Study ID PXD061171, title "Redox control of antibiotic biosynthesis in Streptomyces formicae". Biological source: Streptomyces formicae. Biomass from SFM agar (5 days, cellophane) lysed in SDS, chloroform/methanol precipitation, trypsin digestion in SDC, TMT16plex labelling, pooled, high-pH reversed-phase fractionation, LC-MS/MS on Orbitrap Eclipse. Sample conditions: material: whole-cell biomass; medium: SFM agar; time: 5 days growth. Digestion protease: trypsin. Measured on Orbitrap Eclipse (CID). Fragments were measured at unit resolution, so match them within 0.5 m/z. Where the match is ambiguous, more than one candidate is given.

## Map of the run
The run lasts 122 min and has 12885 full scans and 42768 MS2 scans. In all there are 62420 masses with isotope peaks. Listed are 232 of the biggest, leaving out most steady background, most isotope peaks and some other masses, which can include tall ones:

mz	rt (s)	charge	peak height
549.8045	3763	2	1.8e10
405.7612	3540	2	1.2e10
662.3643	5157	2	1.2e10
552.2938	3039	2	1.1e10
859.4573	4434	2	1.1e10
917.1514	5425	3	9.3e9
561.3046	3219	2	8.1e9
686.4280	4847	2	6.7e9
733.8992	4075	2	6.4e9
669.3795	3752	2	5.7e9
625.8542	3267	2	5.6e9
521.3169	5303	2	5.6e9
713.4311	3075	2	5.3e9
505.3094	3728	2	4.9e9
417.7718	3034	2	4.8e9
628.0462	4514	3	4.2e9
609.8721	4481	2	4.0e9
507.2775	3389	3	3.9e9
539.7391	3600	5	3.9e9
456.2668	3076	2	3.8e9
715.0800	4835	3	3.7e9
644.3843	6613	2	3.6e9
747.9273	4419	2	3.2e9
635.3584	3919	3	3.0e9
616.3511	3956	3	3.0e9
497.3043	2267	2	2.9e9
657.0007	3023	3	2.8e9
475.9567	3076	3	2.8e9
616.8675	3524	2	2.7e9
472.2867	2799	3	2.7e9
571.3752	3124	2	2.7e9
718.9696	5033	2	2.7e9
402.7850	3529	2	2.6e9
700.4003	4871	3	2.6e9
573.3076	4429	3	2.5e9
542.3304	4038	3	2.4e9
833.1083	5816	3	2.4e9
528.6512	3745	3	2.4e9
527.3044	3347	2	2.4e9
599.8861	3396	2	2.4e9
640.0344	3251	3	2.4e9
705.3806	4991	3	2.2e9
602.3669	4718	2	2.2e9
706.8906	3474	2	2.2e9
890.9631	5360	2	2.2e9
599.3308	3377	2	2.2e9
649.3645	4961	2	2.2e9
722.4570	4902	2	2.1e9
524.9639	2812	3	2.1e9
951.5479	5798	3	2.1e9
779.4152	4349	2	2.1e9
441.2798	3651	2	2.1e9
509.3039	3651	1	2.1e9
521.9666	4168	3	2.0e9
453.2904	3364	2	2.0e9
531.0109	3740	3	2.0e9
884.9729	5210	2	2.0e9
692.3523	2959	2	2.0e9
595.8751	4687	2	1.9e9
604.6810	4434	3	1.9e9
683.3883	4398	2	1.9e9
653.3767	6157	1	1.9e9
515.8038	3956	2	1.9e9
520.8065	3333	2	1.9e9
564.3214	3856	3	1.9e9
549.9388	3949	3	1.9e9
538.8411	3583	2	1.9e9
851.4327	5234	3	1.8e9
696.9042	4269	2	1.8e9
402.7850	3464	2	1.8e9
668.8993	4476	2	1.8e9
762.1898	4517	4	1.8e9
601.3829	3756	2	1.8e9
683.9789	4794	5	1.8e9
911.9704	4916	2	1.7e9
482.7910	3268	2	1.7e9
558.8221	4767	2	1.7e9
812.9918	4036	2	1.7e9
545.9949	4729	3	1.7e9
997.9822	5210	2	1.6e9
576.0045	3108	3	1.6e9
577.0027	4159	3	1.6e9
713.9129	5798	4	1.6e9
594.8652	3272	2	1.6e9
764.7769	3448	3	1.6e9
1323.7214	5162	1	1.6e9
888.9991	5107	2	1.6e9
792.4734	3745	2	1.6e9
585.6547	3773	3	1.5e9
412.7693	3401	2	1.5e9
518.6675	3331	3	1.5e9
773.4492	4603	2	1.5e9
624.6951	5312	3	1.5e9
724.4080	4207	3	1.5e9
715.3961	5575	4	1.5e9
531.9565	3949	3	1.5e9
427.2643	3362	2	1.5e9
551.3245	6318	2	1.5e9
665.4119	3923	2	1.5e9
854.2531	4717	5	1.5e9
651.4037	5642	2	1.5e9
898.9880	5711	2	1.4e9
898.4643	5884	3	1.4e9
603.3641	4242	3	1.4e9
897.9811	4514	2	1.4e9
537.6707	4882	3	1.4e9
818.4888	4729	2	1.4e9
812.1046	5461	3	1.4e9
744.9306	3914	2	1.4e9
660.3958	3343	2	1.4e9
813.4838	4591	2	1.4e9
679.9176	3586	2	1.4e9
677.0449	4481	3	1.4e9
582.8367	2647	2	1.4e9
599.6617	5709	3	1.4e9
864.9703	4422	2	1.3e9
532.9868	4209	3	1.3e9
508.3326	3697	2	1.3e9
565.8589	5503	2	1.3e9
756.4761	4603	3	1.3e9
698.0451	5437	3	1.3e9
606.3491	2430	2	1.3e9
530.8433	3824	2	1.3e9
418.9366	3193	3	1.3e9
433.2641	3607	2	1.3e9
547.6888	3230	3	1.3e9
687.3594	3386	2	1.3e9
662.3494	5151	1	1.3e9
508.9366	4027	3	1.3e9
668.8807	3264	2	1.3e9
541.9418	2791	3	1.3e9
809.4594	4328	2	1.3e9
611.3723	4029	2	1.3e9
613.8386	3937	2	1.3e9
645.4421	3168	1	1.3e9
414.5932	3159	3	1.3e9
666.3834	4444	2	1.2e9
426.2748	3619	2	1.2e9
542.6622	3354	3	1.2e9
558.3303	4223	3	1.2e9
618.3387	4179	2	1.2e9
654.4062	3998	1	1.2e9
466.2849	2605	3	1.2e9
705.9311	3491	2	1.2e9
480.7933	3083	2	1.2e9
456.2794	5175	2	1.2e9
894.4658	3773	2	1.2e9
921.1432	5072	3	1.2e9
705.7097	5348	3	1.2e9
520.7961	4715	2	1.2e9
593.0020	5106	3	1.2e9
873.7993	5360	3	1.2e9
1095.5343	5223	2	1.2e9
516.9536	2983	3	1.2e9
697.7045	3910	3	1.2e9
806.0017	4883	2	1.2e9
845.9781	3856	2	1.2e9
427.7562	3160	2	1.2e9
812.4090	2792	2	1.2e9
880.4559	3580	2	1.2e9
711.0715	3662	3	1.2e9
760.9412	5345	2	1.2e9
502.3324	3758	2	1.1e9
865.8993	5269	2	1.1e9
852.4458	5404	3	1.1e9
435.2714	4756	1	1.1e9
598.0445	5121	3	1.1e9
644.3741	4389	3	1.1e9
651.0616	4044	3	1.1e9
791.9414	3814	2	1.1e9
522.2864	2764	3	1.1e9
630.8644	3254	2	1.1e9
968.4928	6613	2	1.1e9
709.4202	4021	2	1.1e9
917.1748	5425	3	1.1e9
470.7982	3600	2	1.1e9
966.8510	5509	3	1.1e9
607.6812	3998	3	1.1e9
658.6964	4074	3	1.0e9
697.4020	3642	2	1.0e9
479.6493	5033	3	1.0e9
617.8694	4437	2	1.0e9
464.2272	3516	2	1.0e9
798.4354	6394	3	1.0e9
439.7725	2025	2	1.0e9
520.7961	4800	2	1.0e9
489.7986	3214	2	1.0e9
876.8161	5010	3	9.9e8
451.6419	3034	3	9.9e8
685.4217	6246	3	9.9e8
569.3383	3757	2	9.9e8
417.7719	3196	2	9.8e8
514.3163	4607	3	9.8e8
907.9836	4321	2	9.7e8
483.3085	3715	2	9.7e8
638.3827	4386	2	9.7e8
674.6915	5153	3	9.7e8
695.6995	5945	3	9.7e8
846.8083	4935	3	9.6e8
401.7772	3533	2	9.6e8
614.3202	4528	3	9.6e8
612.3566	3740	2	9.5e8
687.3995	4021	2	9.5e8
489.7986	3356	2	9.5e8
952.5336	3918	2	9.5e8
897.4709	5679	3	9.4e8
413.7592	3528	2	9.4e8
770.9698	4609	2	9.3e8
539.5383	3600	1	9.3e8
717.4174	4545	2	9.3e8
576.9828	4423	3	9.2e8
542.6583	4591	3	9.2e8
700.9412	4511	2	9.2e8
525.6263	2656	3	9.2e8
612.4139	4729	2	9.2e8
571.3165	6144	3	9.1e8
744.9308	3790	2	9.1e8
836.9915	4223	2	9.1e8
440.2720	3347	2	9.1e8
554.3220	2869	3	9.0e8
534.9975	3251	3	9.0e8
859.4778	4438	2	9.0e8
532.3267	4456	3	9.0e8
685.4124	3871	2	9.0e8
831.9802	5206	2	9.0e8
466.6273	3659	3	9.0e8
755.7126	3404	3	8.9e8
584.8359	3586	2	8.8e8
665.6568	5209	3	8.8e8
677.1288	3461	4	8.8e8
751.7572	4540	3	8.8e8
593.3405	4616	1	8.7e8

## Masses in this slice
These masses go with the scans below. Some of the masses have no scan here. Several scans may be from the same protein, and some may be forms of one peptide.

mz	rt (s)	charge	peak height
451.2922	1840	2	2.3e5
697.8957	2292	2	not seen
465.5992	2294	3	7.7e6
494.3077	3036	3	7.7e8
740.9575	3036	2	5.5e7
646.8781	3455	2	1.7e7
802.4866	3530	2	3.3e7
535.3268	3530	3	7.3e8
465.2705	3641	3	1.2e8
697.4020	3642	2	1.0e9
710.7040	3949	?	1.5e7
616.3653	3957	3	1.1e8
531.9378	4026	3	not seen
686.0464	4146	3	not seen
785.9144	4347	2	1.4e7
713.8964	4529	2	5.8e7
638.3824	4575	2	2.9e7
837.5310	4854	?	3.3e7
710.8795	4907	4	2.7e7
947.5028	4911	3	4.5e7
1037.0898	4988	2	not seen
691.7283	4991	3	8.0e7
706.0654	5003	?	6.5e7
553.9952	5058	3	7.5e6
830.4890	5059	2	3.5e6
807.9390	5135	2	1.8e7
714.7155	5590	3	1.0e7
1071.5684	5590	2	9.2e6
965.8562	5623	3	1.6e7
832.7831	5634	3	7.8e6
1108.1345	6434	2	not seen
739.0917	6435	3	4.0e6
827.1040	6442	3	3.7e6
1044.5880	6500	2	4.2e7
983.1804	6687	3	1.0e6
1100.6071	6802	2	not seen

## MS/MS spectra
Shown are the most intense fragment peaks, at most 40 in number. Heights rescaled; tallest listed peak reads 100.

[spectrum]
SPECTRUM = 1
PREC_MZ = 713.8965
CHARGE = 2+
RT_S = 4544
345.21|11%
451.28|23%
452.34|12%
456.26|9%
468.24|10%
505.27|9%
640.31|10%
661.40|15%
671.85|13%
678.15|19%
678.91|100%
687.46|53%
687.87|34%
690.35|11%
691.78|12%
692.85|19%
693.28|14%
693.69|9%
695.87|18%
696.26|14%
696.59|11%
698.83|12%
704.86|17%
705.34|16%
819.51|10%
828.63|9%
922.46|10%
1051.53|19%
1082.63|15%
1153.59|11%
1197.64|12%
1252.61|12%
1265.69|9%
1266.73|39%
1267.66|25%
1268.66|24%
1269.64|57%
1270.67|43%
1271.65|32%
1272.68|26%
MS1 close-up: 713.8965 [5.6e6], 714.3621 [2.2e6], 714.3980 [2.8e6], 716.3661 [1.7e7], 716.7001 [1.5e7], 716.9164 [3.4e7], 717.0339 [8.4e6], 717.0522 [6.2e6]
Labelled peaks: {"345.21": "y3", "922.46": "y8", "1051.53": "y9", "505.27": "b2", "1082.63": "b7", "1153.59": "b8", "1252.61": "b9", "456.26": "y4-H2O", "687.46": "b4-H2O", "704.86": "precursor-H2O²⁺"}
Potential peptides:
1. [TMTpro]-AESLFTEAVR [99%]
Protein: Cys-tRNA(Pro) deacylase YbaK (KY5_7030, A0A291QKF2)

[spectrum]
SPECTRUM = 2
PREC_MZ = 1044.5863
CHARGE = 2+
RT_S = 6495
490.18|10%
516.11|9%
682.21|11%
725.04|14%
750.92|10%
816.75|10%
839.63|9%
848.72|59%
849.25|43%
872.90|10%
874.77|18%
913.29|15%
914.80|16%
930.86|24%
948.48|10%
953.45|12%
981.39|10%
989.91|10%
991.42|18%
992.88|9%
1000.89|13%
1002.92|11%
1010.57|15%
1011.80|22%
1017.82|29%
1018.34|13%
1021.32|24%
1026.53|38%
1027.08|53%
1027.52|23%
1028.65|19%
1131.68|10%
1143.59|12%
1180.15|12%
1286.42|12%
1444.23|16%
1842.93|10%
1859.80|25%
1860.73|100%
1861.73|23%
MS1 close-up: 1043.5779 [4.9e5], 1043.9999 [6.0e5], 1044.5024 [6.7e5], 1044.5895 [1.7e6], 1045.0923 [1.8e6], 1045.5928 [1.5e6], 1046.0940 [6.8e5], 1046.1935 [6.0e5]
Labelled peaks: none
Potential peptides: unassigned

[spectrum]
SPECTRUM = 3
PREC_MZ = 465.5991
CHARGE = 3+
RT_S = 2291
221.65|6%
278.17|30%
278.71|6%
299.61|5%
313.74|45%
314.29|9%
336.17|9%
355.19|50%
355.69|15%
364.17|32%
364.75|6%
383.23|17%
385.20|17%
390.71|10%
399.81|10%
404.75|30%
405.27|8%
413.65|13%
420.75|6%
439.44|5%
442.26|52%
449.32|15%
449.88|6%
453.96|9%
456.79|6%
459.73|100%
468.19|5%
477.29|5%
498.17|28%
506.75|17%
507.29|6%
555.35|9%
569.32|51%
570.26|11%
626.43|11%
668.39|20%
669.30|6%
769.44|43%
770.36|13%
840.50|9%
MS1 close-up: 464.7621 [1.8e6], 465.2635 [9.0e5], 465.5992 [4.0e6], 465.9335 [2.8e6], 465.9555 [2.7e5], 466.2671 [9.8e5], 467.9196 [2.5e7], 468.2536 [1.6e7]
Labelled peaks: {"383.23": "y3", "498.17": "y4", "569.32": "y5", "668.39": "y6", "769.44": "y7", "385.20": "y7²⁺", "840.50": "y8", "420.75": "y8²⁺", "477.29": "y9²⁺", "442.26": "b1", "221.65": "b1²⁺", "555.35": "b2", "278.17": "b2²⁺", "626.43": "b3", "313.74": "b3²⁺", "364.17": "b4²⁺", "413.65": "b5²⁺", "449.32": "b6²⁺", "506.75": "b7²⁺", "468.19": "y9-H2O²⁺", "404.75": "b5-H2O²⁺", "459.73": "precursor-H2O³⁺", "570.26": "y5+i", "669.30": "y6+i", "770.36": "y7+i"}
Potential peptides:
1. [TMTpro]-HLATVADHAR [99%]
Protein: Cys-tRNA(Pro) deacylase YbaK (KY5_7030, A0A291QKF2)

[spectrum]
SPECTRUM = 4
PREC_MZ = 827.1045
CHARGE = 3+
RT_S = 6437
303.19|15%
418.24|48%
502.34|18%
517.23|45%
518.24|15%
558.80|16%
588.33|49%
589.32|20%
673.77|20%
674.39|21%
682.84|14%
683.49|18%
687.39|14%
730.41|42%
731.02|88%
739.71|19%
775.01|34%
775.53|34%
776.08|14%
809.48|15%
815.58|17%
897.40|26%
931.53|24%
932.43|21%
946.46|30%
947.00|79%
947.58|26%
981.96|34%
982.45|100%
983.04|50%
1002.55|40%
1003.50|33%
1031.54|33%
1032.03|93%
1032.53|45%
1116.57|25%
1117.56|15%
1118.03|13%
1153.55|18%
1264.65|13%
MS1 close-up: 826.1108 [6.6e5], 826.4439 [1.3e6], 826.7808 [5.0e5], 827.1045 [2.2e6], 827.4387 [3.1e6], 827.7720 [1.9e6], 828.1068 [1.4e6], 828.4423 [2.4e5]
Labelled peaks: {"303.19": "y3", "418.24": "y4", "517.23": "y5", "588.33": "y6", "687.39": "y7", "931.53": "y9", "1002.55": "y10", "1116.57": "b8", "739.71": "b11²⁺", "775.01": "b12²⁺", "897.40": "b14²⁺", "947.00": "b15²⁺", "982.45": "b16²⁺", "1032.03": "b17²⁺", "1118.03": "b19²⁺", "1153.55": "b20²⁺", "682.84": "b10²⁺ or y13²⁺", "518.24": "y5+i", "589.32": "y6+i"}
Potential peptides:
1. [TMTpro]-EVADLNGLFTLADEVAVDGAR [99%]
Protein: glucarate dehydratase (KY5_2660c, A0A291Q806)

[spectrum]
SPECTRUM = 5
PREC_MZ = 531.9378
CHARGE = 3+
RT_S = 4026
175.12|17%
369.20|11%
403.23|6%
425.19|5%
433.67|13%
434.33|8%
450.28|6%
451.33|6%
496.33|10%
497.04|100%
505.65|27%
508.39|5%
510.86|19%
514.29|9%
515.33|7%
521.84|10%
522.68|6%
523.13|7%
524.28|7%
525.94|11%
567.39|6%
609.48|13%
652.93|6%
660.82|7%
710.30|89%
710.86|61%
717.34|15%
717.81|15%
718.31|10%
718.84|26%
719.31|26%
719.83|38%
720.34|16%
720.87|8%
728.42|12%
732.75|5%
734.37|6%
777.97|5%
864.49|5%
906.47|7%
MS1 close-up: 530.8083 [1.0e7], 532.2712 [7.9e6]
Labelled peaks: {"175.12": "y1", "524.28": "y4", "728.42": "y6", "567.39": "y9²⁺", "369.20": "b3²⁺", "433.67": "b4²⁺", "609.48": "b7²⁺", "652.93": "b8²⁺", "710.30": "b9²⁺", "719.31": "b3-H2O", "906.47": "b5-NH3", "525.94": "precursor-H2O³⁺"}
Potential peptides:
1. [TMTpro]-RFEEGFFSDR [99%]
Protein: Adenylyl cyclase class-3 (KY5_3165c, A0A291Q9N2)

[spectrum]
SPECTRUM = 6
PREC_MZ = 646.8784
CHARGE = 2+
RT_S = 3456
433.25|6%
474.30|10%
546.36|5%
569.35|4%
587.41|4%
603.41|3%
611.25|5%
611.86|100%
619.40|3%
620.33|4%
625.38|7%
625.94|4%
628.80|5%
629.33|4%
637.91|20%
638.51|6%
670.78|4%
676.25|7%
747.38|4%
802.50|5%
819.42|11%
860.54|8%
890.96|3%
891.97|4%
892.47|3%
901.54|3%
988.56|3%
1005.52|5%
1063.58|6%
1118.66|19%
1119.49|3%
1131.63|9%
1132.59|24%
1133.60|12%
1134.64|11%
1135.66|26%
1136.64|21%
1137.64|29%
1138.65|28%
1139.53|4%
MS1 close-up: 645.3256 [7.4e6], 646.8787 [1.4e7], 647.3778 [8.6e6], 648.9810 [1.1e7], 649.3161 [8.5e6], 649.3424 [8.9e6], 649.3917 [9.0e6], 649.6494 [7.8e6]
Labelled peaks: {"474.30": "y3", "747.38": "y5", "860.54": "y6", "433.25": "b1", "546.36": "b2", "819.42": "b4", "1118.66": "b6", "802.50": "b4-NH3", "637.91": "precursor-H2O²⁺", "1119.49": "b6+i"}
Potential peptides:
1. [TMTpro]-QLSWIWR [40%]
2. [TMTpro]-SVGATVLADR [20%]

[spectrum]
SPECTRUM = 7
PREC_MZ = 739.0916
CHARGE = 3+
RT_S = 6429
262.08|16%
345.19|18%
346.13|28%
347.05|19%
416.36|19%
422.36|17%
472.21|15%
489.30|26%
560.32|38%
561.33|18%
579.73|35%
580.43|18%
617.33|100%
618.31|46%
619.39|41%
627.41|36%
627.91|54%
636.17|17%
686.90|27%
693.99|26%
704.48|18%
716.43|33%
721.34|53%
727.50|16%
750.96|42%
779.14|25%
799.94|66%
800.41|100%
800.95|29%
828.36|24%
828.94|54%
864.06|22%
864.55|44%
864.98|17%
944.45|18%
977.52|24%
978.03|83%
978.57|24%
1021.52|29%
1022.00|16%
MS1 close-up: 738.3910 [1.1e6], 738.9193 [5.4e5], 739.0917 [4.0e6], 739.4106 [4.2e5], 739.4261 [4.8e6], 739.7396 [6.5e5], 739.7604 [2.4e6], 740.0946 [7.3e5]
Labelled peaks: {"262.08": "y2", "489.30": "y4", "560.32": "y5", "617.33": "y6", "716.43": "y7", "944.45": "y9", "686.90": "y13²⁺", "779.14": "y15²⁺", "693.99": "b11²⁺", "800.41": "b13²⁺", "828.94": "b14²⁺", "864.06": "b15²⁺", "978.03": "b17²⁺", "1021.52": "b18²⁺", "627.41": "b10-H2O²⁺", "579.73": "y11²⁺ or b9²⁺", "561.33": "y5+i", "618.31": "y6+i"}
Potential peptides:
1. [TMTpro]-VSPAALVDTLDLVGAQVSR [99%]
Protein: Mycothiol-dependent maleylpyruvate isomerase metal-binding domain-containing protein (KY5_2184, A0A291Q6G9)

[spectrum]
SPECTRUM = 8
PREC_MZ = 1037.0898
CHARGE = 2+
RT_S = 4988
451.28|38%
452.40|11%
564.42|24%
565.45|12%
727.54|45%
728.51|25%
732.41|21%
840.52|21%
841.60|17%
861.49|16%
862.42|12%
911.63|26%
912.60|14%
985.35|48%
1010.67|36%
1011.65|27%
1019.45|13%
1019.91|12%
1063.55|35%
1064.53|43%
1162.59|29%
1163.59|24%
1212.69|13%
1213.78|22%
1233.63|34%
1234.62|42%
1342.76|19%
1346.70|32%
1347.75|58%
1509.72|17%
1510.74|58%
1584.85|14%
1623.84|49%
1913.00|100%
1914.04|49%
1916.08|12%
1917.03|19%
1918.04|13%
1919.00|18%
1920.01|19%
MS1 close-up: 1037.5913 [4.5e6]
Labelled peaks: {"451.28": "y1", "564.42": "y2", "727.54": "y3", "840.52": "y4", "911.63": "y5", "1010.67": "y6", "1212.69": "y8", "732.41": "b4", "861.49": "b5", "1063.55": "b7", "1162.59": "b8", "1233.63": "b9", "1346.70": "b10", "1509.72": "b11", "452.40": "y1+i", "728.51": "y3+i", "912.60": "y5+i", "1011.65": "y6+i", "1163.59": "b8+i"}
Potential peptides:
1. [TMTpro]-GQLEESDVALYLK[TMTpro] [99%]
Protein: Zinc ABC transporter, periplasmic-binding protein ZnuA (KY5_2610, A0A291Q7W1)

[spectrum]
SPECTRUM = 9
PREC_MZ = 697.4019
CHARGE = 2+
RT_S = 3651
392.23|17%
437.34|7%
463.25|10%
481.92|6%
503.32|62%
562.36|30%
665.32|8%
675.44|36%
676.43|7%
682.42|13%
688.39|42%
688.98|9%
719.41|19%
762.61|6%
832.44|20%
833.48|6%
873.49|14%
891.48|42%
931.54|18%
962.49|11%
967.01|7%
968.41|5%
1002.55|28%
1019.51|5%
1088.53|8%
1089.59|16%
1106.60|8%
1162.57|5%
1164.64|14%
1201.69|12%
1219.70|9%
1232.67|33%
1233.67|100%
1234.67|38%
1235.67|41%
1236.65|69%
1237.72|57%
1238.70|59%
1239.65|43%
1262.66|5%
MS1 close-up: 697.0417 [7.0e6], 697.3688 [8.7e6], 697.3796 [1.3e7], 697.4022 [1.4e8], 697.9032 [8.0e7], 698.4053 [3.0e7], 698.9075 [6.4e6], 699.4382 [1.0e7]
Labelled peaks: {"503.32": "y5", "719.41": "y7", "832.44": "y8", "931.54": "y9", "1002.55": "y10", "392.23": "b1", "463.25": "b2", "562.36": "b3", "675.44": "b4", "762.61": "b5", "891.48": "b6", "962.49": "b7", "1019.51": "b8", "1106.60": "b9", "1219.70": "b10", "873.49": "b6-H2O", "1088.53": "b9-H2O", "1089.59": "b9-NH3", "1201.69": "b10-H2O", "688.39": "precursor-H2O²⁺", "676.43": "b4+i", "833.48": "y8+i"}
Potential peptides:
1. [TMTpro]-SAVISEAGSLR [99%]
Protein: Isocitrate dehydrogenase [NADP] (KY5_1371c, A0A291Q3V9)

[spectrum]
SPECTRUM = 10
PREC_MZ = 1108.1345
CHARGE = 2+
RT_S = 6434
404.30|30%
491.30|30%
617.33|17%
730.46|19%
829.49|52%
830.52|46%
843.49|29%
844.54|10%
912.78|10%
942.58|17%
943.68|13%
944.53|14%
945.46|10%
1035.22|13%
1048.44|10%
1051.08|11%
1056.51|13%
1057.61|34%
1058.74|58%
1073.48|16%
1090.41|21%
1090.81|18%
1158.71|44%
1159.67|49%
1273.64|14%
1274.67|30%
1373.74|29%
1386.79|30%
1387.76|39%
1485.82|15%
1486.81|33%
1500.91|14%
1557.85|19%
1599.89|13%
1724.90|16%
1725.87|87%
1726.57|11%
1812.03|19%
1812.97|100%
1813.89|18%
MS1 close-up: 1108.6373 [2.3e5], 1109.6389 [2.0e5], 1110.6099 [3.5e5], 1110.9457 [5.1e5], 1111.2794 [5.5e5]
Labelled peaks: {"617.33": "y6", "829.49": "y8", "944.53": "y9", "1273.64": "y12", "1485.82": "y14", "1724.90": "y17", "1812.03": "y18", "404.30": "b1", "491.30": "b2", "730.46": "b5", "843.49": "b6", "942.58": "b7", "1386.79": "b11", "1057.61": "y10 or b8", "1158.71": "y11 or b9", "844.54": "b6+i", "943.68": "b7+i", "945.46": "y9+i"}
Potential peptides:
1. [TMTpro]-VSPAALVDTLDLVGAQVSR [99%]
Protein: Mycothiol-dependent maleylpyruvate isomerase metal-binding domain-containing protein (KY5_2184, A0A291Q6G9)

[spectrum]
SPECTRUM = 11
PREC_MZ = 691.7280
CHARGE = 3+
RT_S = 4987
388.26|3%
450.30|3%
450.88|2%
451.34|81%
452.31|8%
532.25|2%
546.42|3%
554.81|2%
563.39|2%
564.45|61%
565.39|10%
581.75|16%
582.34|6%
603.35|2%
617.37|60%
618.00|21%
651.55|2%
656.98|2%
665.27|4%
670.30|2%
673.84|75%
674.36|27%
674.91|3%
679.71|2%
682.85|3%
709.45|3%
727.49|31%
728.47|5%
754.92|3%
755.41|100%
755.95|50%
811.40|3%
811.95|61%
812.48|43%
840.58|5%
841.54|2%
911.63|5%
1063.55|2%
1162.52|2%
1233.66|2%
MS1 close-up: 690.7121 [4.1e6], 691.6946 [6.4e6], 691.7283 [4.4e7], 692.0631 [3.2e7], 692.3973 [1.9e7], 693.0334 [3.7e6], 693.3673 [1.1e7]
Same neutral mass as scan 8, in a different charge state and at about the same time. The peaks in common include scan 8's b7, b8, b9, y1, y2, y3, y4 and y5.
Labelled peaks: {"451.34": "y1", "564.45": "y2", "727.49": "y3", "840.58": "y4", "911.63": "y5", "563.39": "y7²⁺", "603.35": "b3", "1063.55": "b7", "1162.52": "b8", "581.75": "b8²⁺", "1233.66": "b9", "617.37": "b9²⁺", "673.84": "b10²⁺", "755.41": "b11²⁺", "811.95": "b12²⁺", "546.42": "y2-H2O", "709.45": "y3-H2O", "452.31": "y1+i", "565.39": "y2+i", "728.47": "y3+i", "841.54": "y4+i"}
Potential peptides:
1. [TMTpro]-GQLEESDVALYLK[TMTpro] [99%]
Protein: Zinc ABC transporter, periplasmic-binding protein ZnuA (KY5_2610, A0A291Q7W1)

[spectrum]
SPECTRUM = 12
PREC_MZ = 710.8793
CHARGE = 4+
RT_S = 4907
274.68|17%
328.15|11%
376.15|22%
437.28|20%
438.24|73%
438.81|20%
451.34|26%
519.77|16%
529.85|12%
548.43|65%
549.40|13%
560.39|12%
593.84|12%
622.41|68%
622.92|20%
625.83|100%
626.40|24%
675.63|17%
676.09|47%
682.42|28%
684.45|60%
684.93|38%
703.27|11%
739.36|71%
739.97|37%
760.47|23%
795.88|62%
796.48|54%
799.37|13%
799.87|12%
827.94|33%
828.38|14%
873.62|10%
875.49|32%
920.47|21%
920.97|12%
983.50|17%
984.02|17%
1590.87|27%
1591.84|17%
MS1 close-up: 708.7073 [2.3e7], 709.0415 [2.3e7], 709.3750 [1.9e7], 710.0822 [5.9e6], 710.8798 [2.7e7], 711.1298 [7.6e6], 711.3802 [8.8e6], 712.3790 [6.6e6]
Labelled peaks: {"451.34": "y1", "548.43": "y2", "274.68": "y2²⁺", "875.49": "y5", "438.24": "y5²⁺", "519.77": "y6²⁺", "625.83": "y8²⁺", "682.42": "y9²⁺", "799.37": "y11²⁺", "827.94": "y12²⁺", "920.47": "y14²⁺", "376.15": "b1", "560.39": "b3", "760.47": "b5", "873.62": "b6", "437.28": "b6²⁺", "529.85": "b8²⁺", "593.84": "b9²⁺", "622.41": "b10²⁺", "739.36": "b12²⁺", "1590.87": "b13", "795.88": "b13²⁺", "983.50": "b16²⁺ or b7-H2O", "549.40": "y2+i", "1591.84": "b13+i"}
Potential peptides:
1. [TMTpro]-AAIAELQGQGYALPDYPDDPK[TMTpro] [99%]
Protein: Isocitrate dehydrogenase [NADP] (KY5_1371c, A0A291Q3V9)

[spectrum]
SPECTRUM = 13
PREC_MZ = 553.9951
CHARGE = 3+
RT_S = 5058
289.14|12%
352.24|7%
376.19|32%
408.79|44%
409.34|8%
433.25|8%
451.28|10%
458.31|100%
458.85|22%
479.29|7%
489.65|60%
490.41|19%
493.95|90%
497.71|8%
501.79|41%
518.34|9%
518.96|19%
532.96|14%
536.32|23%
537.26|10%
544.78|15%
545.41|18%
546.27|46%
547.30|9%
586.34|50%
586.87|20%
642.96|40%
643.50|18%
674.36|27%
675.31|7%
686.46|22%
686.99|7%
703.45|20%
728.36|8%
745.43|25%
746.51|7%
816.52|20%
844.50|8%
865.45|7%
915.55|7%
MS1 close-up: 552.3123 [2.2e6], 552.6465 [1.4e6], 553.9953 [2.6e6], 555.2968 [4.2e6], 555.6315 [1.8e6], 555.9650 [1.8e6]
Labelled peaks: {"289.14": "y2", "376.19": "y3", "546.27": "y5", "674.36": "y6", "745.43": "y7", "844.50": "y8", "479.29": "y9²⁺", "703.45": "b4", "352.24": "b4²⁺", "816.52": "b5", "408.79": "b5²⁺", "915.55": "b6", "458.31": "b6²⁺", "493.95": "b7²⁺", "642.96": "b10²⁺", "686.46": "b11²⁺", "728.36": "y7-NH3", "586.34": "b9²⁺ or b3-H2O", "547.30": "y5+i", "675.31": "y6+i", "746.51": "y7+i"}
Potential peptides:
1. [TMTpro]-EVAVLVAQGLSNR [99%]
Protein: Adenylyl cyclase class-3 (KY5_3165c, A0A291Q9N2)

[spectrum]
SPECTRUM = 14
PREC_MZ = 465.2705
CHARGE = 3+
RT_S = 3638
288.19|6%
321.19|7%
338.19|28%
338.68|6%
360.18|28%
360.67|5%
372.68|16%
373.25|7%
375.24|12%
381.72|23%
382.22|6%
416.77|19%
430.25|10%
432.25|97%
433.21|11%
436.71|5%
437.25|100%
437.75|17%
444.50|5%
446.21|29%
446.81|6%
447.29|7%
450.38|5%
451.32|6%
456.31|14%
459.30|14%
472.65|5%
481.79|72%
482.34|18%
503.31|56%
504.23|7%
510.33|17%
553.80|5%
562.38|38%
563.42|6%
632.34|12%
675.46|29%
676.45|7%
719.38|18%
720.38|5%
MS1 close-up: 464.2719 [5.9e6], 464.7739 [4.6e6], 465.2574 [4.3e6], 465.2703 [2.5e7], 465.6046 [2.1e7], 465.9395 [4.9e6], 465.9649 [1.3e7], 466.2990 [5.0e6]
The same neutral mass as scan 9, at another charge and at about the same time. Shared peaks include scan 9's b3, b4, y5 and y7.
Labelled peaks: {"288.19": "y2", "375.24": "y3", "432.25": "y4", "503.31": "y5", "632.34": "y6", "719.38": "y7", "360.18": "y7²⁺", "416.77": "y8²⁺", "562.38": "b3", "675.46": "b4", "381.72": "b5²⁺", "446.21": "b6²⁺", "481.79": "b7²⁺", "510.33": "b8²⁺", "553.80": "b9²⁺", "437.25": "b6-H2O²⁺", "459.30": "precursor-H2O³⁺", "433.21": "y4+i", "504.23": "y5+i", "563.42": "b3+i", "676.45": "b4+i", "720.38": "y7+i"}
Potential peptides:
1. [TMTpro]-SAVISEAGSLR [99%]
Protein: Isocitrate dehydrogenase [NADP] (KY5_1371c, A0A291Q3V9)

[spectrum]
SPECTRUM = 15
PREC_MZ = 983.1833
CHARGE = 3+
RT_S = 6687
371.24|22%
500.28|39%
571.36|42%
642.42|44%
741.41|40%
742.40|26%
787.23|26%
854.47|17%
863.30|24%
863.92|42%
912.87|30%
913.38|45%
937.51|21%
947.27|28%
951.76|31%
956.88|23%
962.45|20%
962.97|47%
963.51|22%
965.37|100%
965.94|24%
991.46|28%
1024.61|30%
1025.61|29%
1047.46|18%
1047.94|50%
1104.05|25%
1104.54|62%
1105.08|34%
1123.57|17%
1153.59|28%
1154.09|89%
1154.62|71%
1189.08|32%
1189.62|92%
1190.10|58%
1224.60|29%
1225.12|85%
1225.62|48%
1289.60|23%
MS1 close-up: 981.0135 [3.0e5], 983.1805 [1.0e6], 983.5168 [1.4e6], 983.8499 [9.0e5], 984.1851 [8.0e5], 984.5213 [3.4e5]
Labelled peaks: {"371.24": "y3", "500.28": "y4", "571.36": "y5", "642.42": "y6", "741.41": "y7", "854.47": "y8", "1024.61": "y10", "1123.57": "y11", "863.30": "b14²⁺", "912.87": "b15²⁺", "962.45": "b16²⁺", "991.46": "b17²⁺", "1047.94": "b18²⁺", "1104.05": "b19²⁺", "1154.09": "b20²⁺", "1189.08": "b21²⁺", "1225.12": "b22²⁺", "1289.60": "b23²⁺"}
Potential peptides:
1. [TMTpro]-GFSGSPVWDEAC[Carbamidomethyl]GAVVGLLVAAEPVR [90%]
Protein: Novel STAND NTPase 1 domain-containing protein (KY5_6430, A0A291QIR0)

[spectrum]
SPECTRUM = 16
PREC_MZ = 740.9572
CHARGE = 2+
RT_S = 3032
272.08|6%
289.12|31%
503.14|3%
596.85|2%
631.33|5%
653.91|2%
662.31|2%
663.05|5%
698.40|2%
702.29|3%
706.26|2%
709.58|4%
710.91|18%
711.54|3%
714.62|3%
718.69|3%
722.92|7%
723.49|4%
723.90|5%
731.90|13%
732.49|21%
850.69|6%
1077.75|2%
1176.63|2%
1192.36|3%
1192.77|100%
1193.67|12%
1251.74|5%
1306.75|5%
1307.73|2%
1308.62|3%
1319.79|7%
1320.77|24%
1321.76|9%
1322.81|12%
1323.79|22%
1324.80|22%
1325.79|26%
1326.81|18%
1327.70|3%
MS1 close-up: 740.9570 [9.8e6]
Labelled peaks: {"289.12": "y2", "631.33": "y6", "850.69": "b2", "1077.75": "b5", "1192.77": "b6", "596.85": "b6²⁺", "1306.75": "b7", "653.91": "b7²⁺", "272.08": "y2-NH3", "709.58": "a1", "731.90": "precursor-H2O²⁺", "1193.67": "b6+i", "1307.73": "b7+i"}
Potential peptides:
1. [TMTpro]-K[TMTpro]LGGIDNR [95%]
Protein: Isocitrate dehydrogenase [NADP] (KY5_1371c, A0A291Q3V9)

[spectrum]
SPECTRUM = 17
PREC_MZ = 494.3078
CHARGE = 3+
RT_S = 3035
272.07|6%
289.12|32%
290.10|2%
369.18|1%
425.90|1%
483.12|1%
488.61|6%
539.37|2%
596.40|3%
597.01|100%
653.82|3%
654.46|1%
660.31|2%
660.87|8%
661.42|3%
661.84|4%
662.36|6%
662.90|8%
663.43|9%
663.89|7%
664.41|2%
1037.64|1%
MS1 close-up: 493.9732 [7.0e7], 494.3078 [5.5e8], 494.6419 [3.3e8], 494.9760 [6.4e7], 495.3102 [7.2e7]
The same neutral mass as scan 16, at another charge and at about the same time. Recurring here: that scan's b6²⁺, b7²⁺ and y2.
Labelled peaks: {"289.12": "y2", "597.01": "b6²⁺", "653.82": "b7²⁺", "272.07": "y2-NH3", "488.61": "precursor-H2O³⁺"}
Potential peptides:
1. [TMTpro]-K[TMTpro]LGGIDNR [99%]
Protein: Isocitrate dehydrogenase [NADP] (KY5_1371c, A0A291Q3V9)

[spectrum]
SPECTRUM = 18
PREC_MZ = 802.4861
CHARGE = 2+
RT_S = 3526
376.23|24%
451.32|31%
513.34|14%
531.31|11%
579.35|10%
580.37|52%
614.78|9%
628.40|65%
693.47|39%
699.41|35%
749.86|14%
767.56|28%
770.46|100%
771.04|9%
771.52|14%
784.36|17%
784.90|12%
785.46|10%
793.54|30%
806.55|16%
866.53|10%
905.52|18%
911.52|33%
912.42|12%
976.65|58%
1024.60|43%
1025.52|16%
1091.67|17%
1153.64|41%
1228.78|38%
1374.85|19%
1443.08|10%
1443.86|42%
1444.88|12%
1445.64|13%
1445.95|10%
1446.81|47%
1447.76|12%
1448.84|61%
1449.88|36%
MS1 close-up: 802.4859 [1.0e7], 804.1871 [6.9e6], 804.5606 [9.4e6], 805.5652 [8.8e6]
Labelled peaks: {"451.32": "y1", "580.37": "y2", "693.47": "y3", "806.55": "y4", "905.52": "y5", "976.65": "y6", "1091.67": "y7", "1228.78": "y8", "614.78": "y8²⁺", "376.23": "b1", "513.34": "b2", "628.40": "b3", "699.41": "b4", "911.52": "b6", "1024.60": "b7", "1153.64": "b8", "793.54": "precursor-H2O²⁺", "912.42": "b6+i", "1025.52": "b7+i"}
Potential peptides:
1. [TMTpro]-AHDAVLIEK[TMTpro] [99%]
Protein: Isocitrate dehydrogenase [NADP] (KY5_1371c, A0A291Q3V9)

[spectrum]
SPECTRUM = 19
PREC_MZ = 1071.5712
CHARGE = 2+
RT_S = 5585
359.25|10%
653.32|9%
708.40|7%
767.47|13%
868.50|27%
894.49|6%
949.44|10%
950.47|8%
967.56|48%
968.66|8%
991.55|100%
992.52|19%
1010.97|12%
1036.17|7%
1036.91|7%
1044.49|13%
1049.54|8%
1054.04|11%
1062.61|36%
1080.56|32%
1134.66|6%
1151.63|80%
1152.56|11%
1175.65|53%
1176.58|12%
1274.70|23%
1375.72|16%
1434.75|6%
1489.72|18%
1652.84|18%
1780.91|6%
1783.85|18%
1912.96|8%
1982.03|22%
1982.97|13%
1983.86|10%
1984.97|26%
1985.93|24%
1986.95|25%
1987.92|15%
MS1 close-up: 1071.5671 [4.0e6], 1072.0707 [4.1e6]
Labelled peaks: {"359.25": "y3", "708.40": "y6", "894.49": "y7", "991.55": "y8", "1175.65": "y10", "1274.70": "y11", "1375.72": "y12", "1489.72": "y13", "1652.84": "y14", "1780.91": "y15", "653.32": "b3", "767.47": "b4", "868.50": "b5", "967.56": "b6", "1080.56": "b7", "1151.63": "b8", "1434.75": "b10", "1783.85": "b13", "1044.49": "y9-H2O", "949.44": "b6-H2O", "1134.66": "b8-NH3", "968.66": "b6+i", "992.52": "y8+i", "1152.56": "b8+i", "1176.58": "y10+i"}
Potential peptides:
1. [TMTpro]-GQYNTVLAPWAYDLAR [99%]
Protein: Cys-tRNA(Pro) deacylase YbaK (KY5_7030, A0A291QKF2)

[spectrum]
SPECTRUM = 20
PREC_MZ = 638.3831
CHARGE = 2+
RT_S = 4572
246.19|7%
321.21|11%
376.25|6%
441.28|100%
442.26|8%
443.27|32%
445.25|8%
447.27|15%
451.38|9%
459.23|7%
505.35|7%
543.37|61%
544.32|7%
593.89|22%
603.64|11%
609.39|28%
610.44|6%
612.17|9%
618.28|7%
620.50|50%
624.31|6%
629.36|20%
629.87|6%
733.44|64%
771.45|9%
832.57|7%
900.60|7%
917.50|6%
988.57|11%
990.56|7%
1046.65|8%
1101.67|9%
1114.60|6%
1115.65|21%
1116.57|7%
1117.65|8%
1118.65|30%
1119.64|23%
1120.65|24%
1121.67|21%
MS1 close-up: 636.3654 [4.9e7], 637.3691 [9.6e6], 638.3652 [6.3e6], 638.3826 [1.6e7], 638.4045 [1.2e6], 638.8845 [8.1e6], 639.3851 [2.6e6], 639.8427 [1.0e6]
Labelled peaks: {"543.37": "y5", "771.45": "y7", "900.60": "y8", "376.25": "b1", "505.35": "b2", "618.28": "b3", "733.44": "b4", "917.50": "b6", "988.57": "b7", "1101.67": "b8", "629.36": "precursor-H2O²⁺", "544.32": "y5+i"}
Potential peptides:
1. [TMTpro]-AEIDLAALR [99%]
Protein: Alanine racemase (KY5_4835, A0A291QEI2)

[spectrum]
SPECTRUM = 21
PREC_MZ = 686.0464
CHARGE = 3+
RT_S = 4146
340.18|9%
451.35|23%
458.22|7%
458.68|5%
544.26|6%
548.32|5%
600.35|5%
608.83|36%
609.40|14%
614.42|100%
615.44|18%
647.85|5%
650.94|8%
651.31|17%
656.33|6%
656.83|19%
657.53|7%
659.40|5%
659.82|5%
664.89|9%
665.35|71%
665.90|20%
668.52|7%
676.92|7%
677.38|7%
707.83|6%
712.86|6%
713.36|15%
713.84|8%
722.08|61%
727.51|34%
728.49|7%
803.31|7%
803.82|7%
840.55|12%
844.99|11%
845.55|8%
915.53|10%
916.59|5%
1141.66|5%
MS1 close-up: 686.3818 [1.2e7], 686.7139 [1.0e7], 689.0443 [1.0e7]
Labelled peaks: none
Potential peptides: unidentified

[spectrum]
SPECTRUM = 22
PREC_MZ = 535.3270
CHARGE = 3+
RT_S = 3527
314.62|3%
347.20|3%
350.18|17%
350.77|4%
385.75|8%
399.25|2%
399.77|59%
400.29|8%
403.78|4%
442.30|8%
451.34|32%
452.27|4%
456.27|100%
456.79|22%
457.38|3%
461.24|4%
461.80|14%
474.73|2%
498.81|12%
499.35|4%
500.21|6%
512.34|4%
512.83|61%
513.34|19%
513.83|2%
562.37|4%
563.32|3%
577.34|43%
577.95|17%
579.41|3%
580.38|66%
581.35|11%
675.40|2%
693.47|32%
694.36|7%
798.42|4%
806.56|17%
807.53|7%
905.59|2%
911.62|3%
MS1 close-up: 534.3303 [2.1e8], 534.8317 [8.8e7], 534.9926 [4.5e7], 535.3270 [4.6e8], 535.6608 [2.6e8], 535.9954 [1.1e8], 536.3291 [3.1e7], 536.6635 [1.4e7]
The same neutral mass as scan 18, at another charge and at about the same time. The peaks in common include that scan's b2, b6, y1, y2, y3, y4 and y5.
Labelled peaks: {"451.34": "y1", "580.38": "y2", "693.47": "y3", "347.20": "y3²⁺", "806.56": "y4", "403.78": "y4²⁺", "905.59": "y5", "513.34": "b2", "350.18": "b4²⁺", "798.42": "b5", "399.77": "b5²⁺", "911.62": "b6", "456.27": "b6²⁺", "512.83": "b7²⁺", "577.34": "b8²⁺", "562.37": "y2-H2O", "675.40": "y3-H2O", "452.27": "y1+i", "581.35": "y2+i", "694.36": "y3+i", "807.53": "y4+i"}
Potential peptides:
1. [TMTpro]-AHDAVLIEK[TMTpro] [99%]
Protein: Isocitrate dehydrogenase [NADP] (KY5_1371c, A0A291Q3V9)

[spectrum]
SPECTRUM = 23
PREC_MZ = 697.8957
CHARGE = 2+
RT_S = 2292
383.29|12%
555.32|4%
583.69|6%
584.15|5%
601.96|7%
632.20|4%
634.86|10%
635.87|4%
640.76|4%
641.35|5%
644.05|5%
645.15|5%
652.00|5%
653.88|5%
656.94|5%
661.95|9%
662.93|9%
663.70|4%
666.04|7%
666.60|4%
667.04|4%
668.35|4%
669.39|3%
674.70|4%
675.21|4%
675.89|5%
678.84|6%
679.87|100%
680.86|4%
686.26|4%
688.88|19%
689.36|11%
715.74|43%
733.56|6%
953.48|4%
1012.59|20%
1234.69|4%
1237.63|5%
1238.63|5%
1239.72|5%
Same neutral mass as scan 3, at another charge and at about the same time. Shared peaks include scan 3's b2, y3 and y6.
Labelled peaks: {"383.29": "y3", "668.35": "y6", "953.48": "y9", "555.32": "b2", "1012.59": "b7", "688.88": "precursor-H2O²⁺"}
Potential peptides:
1. [TMTpro]-HLATVADHAR [90%]
Protein: Cys-tRNA(Pro) deacylase YbaK (KY5_7030, A0A291QKF2)

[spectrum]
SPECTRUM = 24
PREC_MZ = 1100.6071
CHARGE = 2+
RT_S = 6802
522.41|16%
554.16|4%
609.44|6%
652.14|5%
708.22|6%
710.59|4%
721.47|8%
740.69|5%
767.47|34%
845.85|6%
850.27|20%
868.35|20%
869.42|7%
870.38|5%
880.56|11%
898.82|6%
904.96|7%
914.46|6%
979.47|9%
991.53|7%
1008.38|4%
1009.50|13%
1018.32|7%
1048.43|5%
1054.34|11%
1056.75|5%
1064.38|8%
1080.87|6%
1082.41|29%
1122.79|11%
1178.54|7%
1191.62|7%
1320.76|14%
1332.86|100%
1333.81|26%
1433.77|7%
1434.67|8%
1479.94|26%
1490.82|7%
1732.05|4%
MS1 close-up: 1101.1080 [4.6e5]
Labelled peaks: {"522.41": "y2", "609.44": "y3", "710.59": "y4", "767.47": "y5", "880.56": "y6", "1009.50": "y7", "1122.79": "y8", "1332.86": "y10", "1479.94": "y11", "740.69": "y11²⁺", "904.96": "y14²⁺", "721.47": "b6", "868.35": "b7", "1191.62": "b10", "1320.76": "b11", "1433.77": "b12", "1490.82": "b13", "991.53": "y7-H2O", "1732.05": "b16-H2O", "869.42": "b7+i", "1333.81": "y10+i", "1434.67": "b12+i"}
Potential peptides:
1. DYLTDLFPILELGTSAK[TMTpro] [99%]
Protein: Isocitrate dehydrogenase [NADP] (KY5_1371c, A0A291Q3V9)

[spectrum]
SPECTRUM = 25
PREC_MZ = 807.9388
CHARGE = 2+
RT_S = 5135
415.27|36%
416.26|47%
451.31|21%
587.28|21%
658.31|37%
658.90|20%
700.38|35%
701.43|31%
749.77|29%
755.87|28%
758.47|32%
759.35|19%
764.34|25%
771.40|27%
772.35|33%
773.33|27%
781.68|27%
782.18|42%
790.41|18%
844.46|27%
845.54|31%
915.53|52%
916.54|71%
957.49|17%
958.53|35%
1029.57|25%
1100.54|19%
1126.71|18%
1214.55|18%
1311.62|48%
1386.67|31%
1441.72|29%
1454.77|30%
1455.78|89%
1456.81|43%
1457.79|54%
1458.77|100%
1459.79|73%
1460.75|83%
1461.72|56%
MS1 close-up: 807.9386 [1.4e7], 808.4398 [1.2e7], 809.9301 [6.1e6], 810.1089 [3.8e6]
Labelled peaks: {"700.38": "y5", "771.40": "y6", "957.49": "y7", "587.28": "b4", "658.31": "b5", "844.46": "b6", "915.53": "b7", "1311.62": "b10"}
Potential peptides:
1. [TMTpro]-PGGAAWAPLWER [90%]
Protein: Cys-tRNA(Pro) deacylase YbaK (KY5_7030, A0A291QKF2)

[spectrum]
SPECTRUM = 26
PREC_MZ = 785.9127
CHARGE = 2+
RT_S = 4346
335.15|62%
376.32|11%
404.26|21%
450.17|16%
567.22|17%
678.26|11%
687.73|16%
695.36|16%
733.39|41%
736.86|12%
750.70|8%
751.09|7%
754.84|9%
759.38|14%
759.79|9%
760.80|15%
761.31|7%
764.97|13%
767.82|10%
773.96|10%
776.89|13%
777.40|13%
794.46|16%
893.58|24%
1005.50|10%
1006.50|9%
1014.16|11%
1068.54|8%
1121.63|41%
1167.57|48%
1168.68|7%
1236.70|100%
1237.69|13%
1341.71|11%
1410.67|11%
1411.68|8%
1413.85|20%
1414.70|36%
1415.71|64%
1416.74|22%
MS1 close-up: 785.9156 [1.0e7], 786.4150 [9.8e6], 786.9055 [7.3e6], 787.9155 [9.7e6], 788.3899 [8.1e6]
Labelled peaks: {"335.15": "y2", "450.17": "y3", "678.26": "y5", "1167.57": "y9", "404.26": "b1", "567.22": "b2", "695.36": "b3", "794.46": "b4", "893.58": "b5", "1121.63": "b7", "1236.70": "b8", "759.38": "y6-H2O", "376.32": "a1", "776.89": "precursor-H2O²⁺", "1168.68": "y9+i", "1237.69": "b8+i"}
Potential peptides:
1. [TMTpro]-VYQVVLDDC[Carbamidomethyl]R [65%]
2. [TMTpro]-VYQVVIDDC[Carbamidomethyl]R [30%]
Protein: Isocitrate dehydrogenase [NADP] (KY5_1371c, A0A291Q3V9)

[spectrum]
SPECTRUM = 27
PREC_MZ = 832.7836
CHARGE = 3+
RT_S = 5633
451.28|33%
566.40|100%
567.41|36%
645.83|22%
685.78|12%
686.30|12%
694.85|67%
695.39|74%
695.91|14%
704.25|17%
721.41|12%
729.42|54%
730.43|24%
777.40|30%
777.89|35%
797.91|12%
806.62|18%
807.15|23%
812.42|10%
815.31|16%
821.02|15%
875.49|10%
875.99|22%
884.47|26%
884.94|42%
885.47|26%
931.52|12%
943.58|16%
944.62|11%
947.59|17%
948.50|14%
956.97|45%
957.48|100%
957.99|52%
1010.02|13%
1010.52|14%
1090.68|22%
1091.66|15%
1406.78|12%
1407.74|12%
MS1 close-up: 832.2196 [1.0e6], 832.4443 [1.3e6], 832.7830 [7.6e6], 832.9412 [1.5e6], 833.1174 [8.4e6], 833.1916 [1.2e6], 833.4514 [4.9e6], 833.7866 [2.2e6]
Labelled peaks: {"451.28": "y1", "566.40": "y2", "729.42": "y3", "943.58": "y5", "1090.68": "y6", "721.41": "b4", "947.59": "b6", "1406.78": "b11", "704.25": "b11²⁺", "777.89": "b12²⁺", "884.94": "b14²⁺", "812.42": "y4-H2O", "694.85": "b11-H2O²⁺", "875.49": "b14-H2O²⁺", "956.97": "b15-H2O²⁺", "567.41": "y2+i", "730.43": "y3+i", "944.62": "y5+i", "1091.66": "y6+i", "1407.74": "b11+i"}
Potential peptides:
1. [TMTpro]-TDAELLDSGTVFLTYDK[TMTpro] [99%]
Protein: Dihydrofolate reductase (KY5_5564, A0A291QG42)

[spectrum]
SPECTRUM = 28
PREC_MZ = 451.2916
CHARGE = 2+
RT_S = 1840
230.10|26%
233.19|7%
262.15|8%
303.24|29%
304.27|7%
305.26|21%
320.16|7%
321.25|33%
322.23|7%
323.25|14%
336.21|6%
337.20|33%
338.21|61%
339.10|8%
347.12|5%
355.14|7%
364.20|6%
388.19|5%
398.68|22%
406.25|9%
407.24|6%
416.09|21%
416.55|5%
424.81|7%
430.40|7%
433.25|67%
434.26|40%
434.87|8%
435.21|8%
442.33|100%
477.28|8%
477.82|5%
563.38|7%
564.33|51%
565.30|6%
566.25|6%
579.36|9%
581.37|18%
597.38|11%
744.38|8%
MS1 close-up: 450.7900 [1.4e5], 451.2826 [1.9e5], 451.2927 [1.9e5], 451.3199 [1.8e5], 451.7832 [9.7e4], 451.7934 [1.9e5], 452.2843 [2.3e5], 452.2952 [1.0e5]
Labelled peaks: none
Potential peptides: no confident match

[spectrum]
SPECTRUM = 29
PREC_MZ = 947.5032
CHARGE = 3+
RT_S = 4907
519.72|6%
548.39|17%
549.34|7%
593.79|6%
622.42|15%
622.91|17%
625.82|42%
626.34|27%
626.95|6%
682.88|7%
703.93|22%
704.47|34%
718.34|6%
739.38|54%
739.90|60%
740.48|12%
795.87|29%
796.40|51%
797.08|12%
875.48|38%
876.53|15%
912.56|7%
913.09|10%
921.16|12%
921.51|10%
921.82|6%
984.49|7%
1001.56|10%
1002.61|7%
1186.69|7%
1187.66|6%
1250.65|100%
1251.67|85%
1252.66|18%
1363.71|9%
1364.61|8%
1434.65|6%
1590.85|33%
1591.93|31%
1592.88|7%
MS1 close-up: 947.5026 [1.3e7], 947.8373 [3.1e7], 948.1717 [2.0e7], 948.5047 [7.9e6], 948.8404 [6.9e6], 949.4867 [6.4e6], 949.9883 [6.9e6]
Same neutral mass as scan 12, at another charge and at about the same time. Shared peaks include scan 12's b10²⁺, b13, y2, y5, y6²⁺ and y8²⁺.
Labelled peaks: {"548.39": "y2", "875.48": "y5", "519.72": "y6²⁺", "1250.65": "y8", "625.82": "y8²⁺", "1363.71": "y9", "1434.65": "y10", "718.34": "y10²⁺", "1001.56": "b7", "1186.69": "b9", "622.42": "b10²⁺", "703.93": "b11²⁺", "739.90": "b12²⁺", "1590.85": "b13", "796.40": "b13²⁺", "549.34": "y2+i", "876.53": "y5+i", "1002.61": "b7+i", "1187.66": "b9+i", "1251.67": "y8+i", "1364.61": "y9+i", "1591.93": "b13+i"}
Potential peptides:
1. [TMTpro]-AAIAELQGQGYALPDYPDDPK[TMTpro] [90%]
Protein: Isocitrate dehydrogenase [NADP] (KY5_1371c, A0A291Q3V9)

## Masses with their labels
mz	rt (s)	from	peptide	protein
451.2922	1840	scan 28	unlabelled	-
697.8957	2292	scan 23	[TMTpro]-HLATVADHAR	Cys-tRNA(Pro) deacylase YbaK (A0A291QKF2)
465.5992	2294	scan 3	[TMTpro]-HLATVADHAR	Cys-tRNA(Pro) deacylase YbaK (A0A291QKF2)
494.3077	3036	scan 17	[TMTpro]-K[TMTpro]LGGIDNR	Isocitrate dehydrogenase [NADP] (A0A291Q3V9)
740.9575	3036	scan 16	[TMTpro]-K[TMTpro]LGGIDNR	Isocitrate dehydrogenase [NADP] (A0A291Q3V9)
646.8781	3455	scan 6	[TMTpro]-QLSWIWR (only a guess)	-
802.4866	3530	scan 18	[TMTpro]-AHDAVLIEK[TMTpro]	Isocitrate dehydrogenase [NADP] (A0A291Q3V9)
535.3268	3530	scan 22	[TMTpro]-AHDAVLIEK[TMTpro]	Isocitrate dehydrogenase [NADP] (A0A291Q3V9)
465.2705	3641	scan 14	[TMTpro]-SAVISEAGSLR	Isocitrate dehydrogenase [NADP] (A0A291Q3V9)
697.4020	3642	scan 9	[TMTpro]-SAVISEAGSLR	Isocitrate dehydrogenase [NADP] (A0A291Q3V9)
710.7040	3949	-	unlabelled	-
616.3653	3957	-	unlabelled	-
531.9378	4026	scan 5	[TMTpro]-RFEEGFFSDR	Adenylyl cyclase class-3 (A0A291Q9N2)
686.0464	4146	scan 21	unlabelled	-
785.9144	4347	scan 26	[TMTpro]-VYQVVLDDC[Carbamidomethyl]R (I or L uncertain)	Isocitrate dehydrogenase [NADP] (A0A291Q3V9)
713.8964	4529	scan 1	[TMTpro]-AESLFTEAVR	Cys-tRNA(Pro) deacylase YbaK (A0A291QKF2)
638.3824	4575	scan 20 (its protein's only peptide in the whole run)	[TMTpro]-AEIDLAALR	Alanine racemase (A0A291QEI2) (rests on one peptide)
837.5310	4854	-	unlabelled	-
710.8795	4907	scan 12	[TMTpro]-AAIAELQGQGYALPDYPDDPK[TMTpro]	Isocitrate dehydrogenase [NADP] (A0A291Q3V9)
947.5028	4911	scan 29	[TMTpro]-AAIAELQGQGYALPDYPDDPK[TMTpro]	Isocitrate dehydrogenase [NADP] (A0A291Q3V9)
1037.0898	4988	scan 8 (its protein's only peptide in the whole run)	[TMTpro]-GQLEESDVALYLK[TMTpro]	Zinc ABC transporter, periplasmic-binding protein ZnuA (A0A291Q7W1) (rests on one peptide)
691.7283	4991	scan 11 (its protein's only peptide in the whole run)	[TMTpro]-GQLEESDVALYLK[TMTpro]	Zinc ABC transporter, periplasmic-binding protein ZnuA (A0A291Q7W1) (rests on one peptide)
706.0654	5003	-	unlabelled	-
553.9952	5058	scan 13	[TMTpro]-EVAVLVAQGLSNR	Adenylyl cyclase class-3 (A0A291Q9N2)
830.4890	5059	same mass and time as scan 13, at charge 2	[TMTpro]-EVAVLVAQGLSNR	Adenylyl cyclase class-3 (A0A291Q9N2)
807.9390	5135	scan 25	[TMTpro]-PGGAAWAPLWER	Cys-tRNA(Pro) deacylase YbaK (A0A291QKF2)
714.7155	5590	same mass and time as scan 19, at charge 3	[TMTpro]-GQYNTVLAPWAYDLAR	Cys-tRNA(Pro) deacylase YbaK (A0A291QKF2)
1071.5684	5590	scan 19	[TMTpro]-GQYNTVLAPWAYDLAR	Cys-tRNA(Pro) deacylase YbaK (A0A291QKF2)
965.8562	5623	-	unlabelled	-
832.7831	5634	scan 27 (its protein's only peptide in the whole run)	[TMTpro]-TDAELLDSGTVFLTYDK[TMTpro]	Dihydrofolate reductase (A0A291QG42) (rests on one peptide)
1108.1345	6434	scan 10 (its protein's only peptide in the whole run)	[TMTpro]-VSPAALVDTLDLVGAQVSR	Mycothiol-dependent maleylpyruvate isomerase metal-binding domain-containing protein (A0A291Q6G9) (rests on one peptide)
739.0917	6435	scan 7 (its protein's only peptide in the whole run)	[TMTpro]-VSPAALVDTLDLVGAQVSR	Mycothiol-dependent maleylpyruvate isomerase metal-binding domain-containing protein (A0A291Q6G9) (rests on one peptide)
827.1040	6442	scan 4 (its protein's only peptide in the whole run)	[TMTpro]-EVADLNGLFTLADEVAVDGAR	glucarate dehydratase (A0A291Q806) (rests on one peptide)
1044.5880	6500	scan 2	unlabelled	-
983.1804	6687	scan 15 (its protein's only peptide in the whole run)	[TMTpro]-GFSGSPVWDEAC[Carbamidomethyl]GAVVGLLVAAEPVR	Novel STAND NTPase 1 domain-containing protein (A0A291QIR0) (rests on one peptide)
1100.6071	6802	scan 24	DYLTDLFPILELGTSAK[TMTpro]	Isocitrate dehydrogenase [NADP] (A0A291Q3V9)

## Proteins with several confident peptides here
- Scans 1, 3, 19, 23 and 25: 4 peptides of Cys-tRNA(Pro) deacylase YbaK (KY5_7030, A0A291QKF2). These scans cover residues 6-17, 199-208, 621-630 and 757-772 of its 883 residues.
- Scans 5 and 13: 2 peptides of Adenylyl cyclase class-3 (KY5_3165c, A0A291Q9N2). These scans cover residues 359-368 and 711-723 of its 768 residues.
- Scans 9, 12, 14, 16, 17, 18, 22, 24, 26 and 29: 6 peptides of Isocitrate dehydrogenase [NADP] (KY5_1371c, A0A291Q3V9). These scans cover residues 95-115, 187-197, 383-392, 491-499, 546-562 and 648-655 of its 739 residues.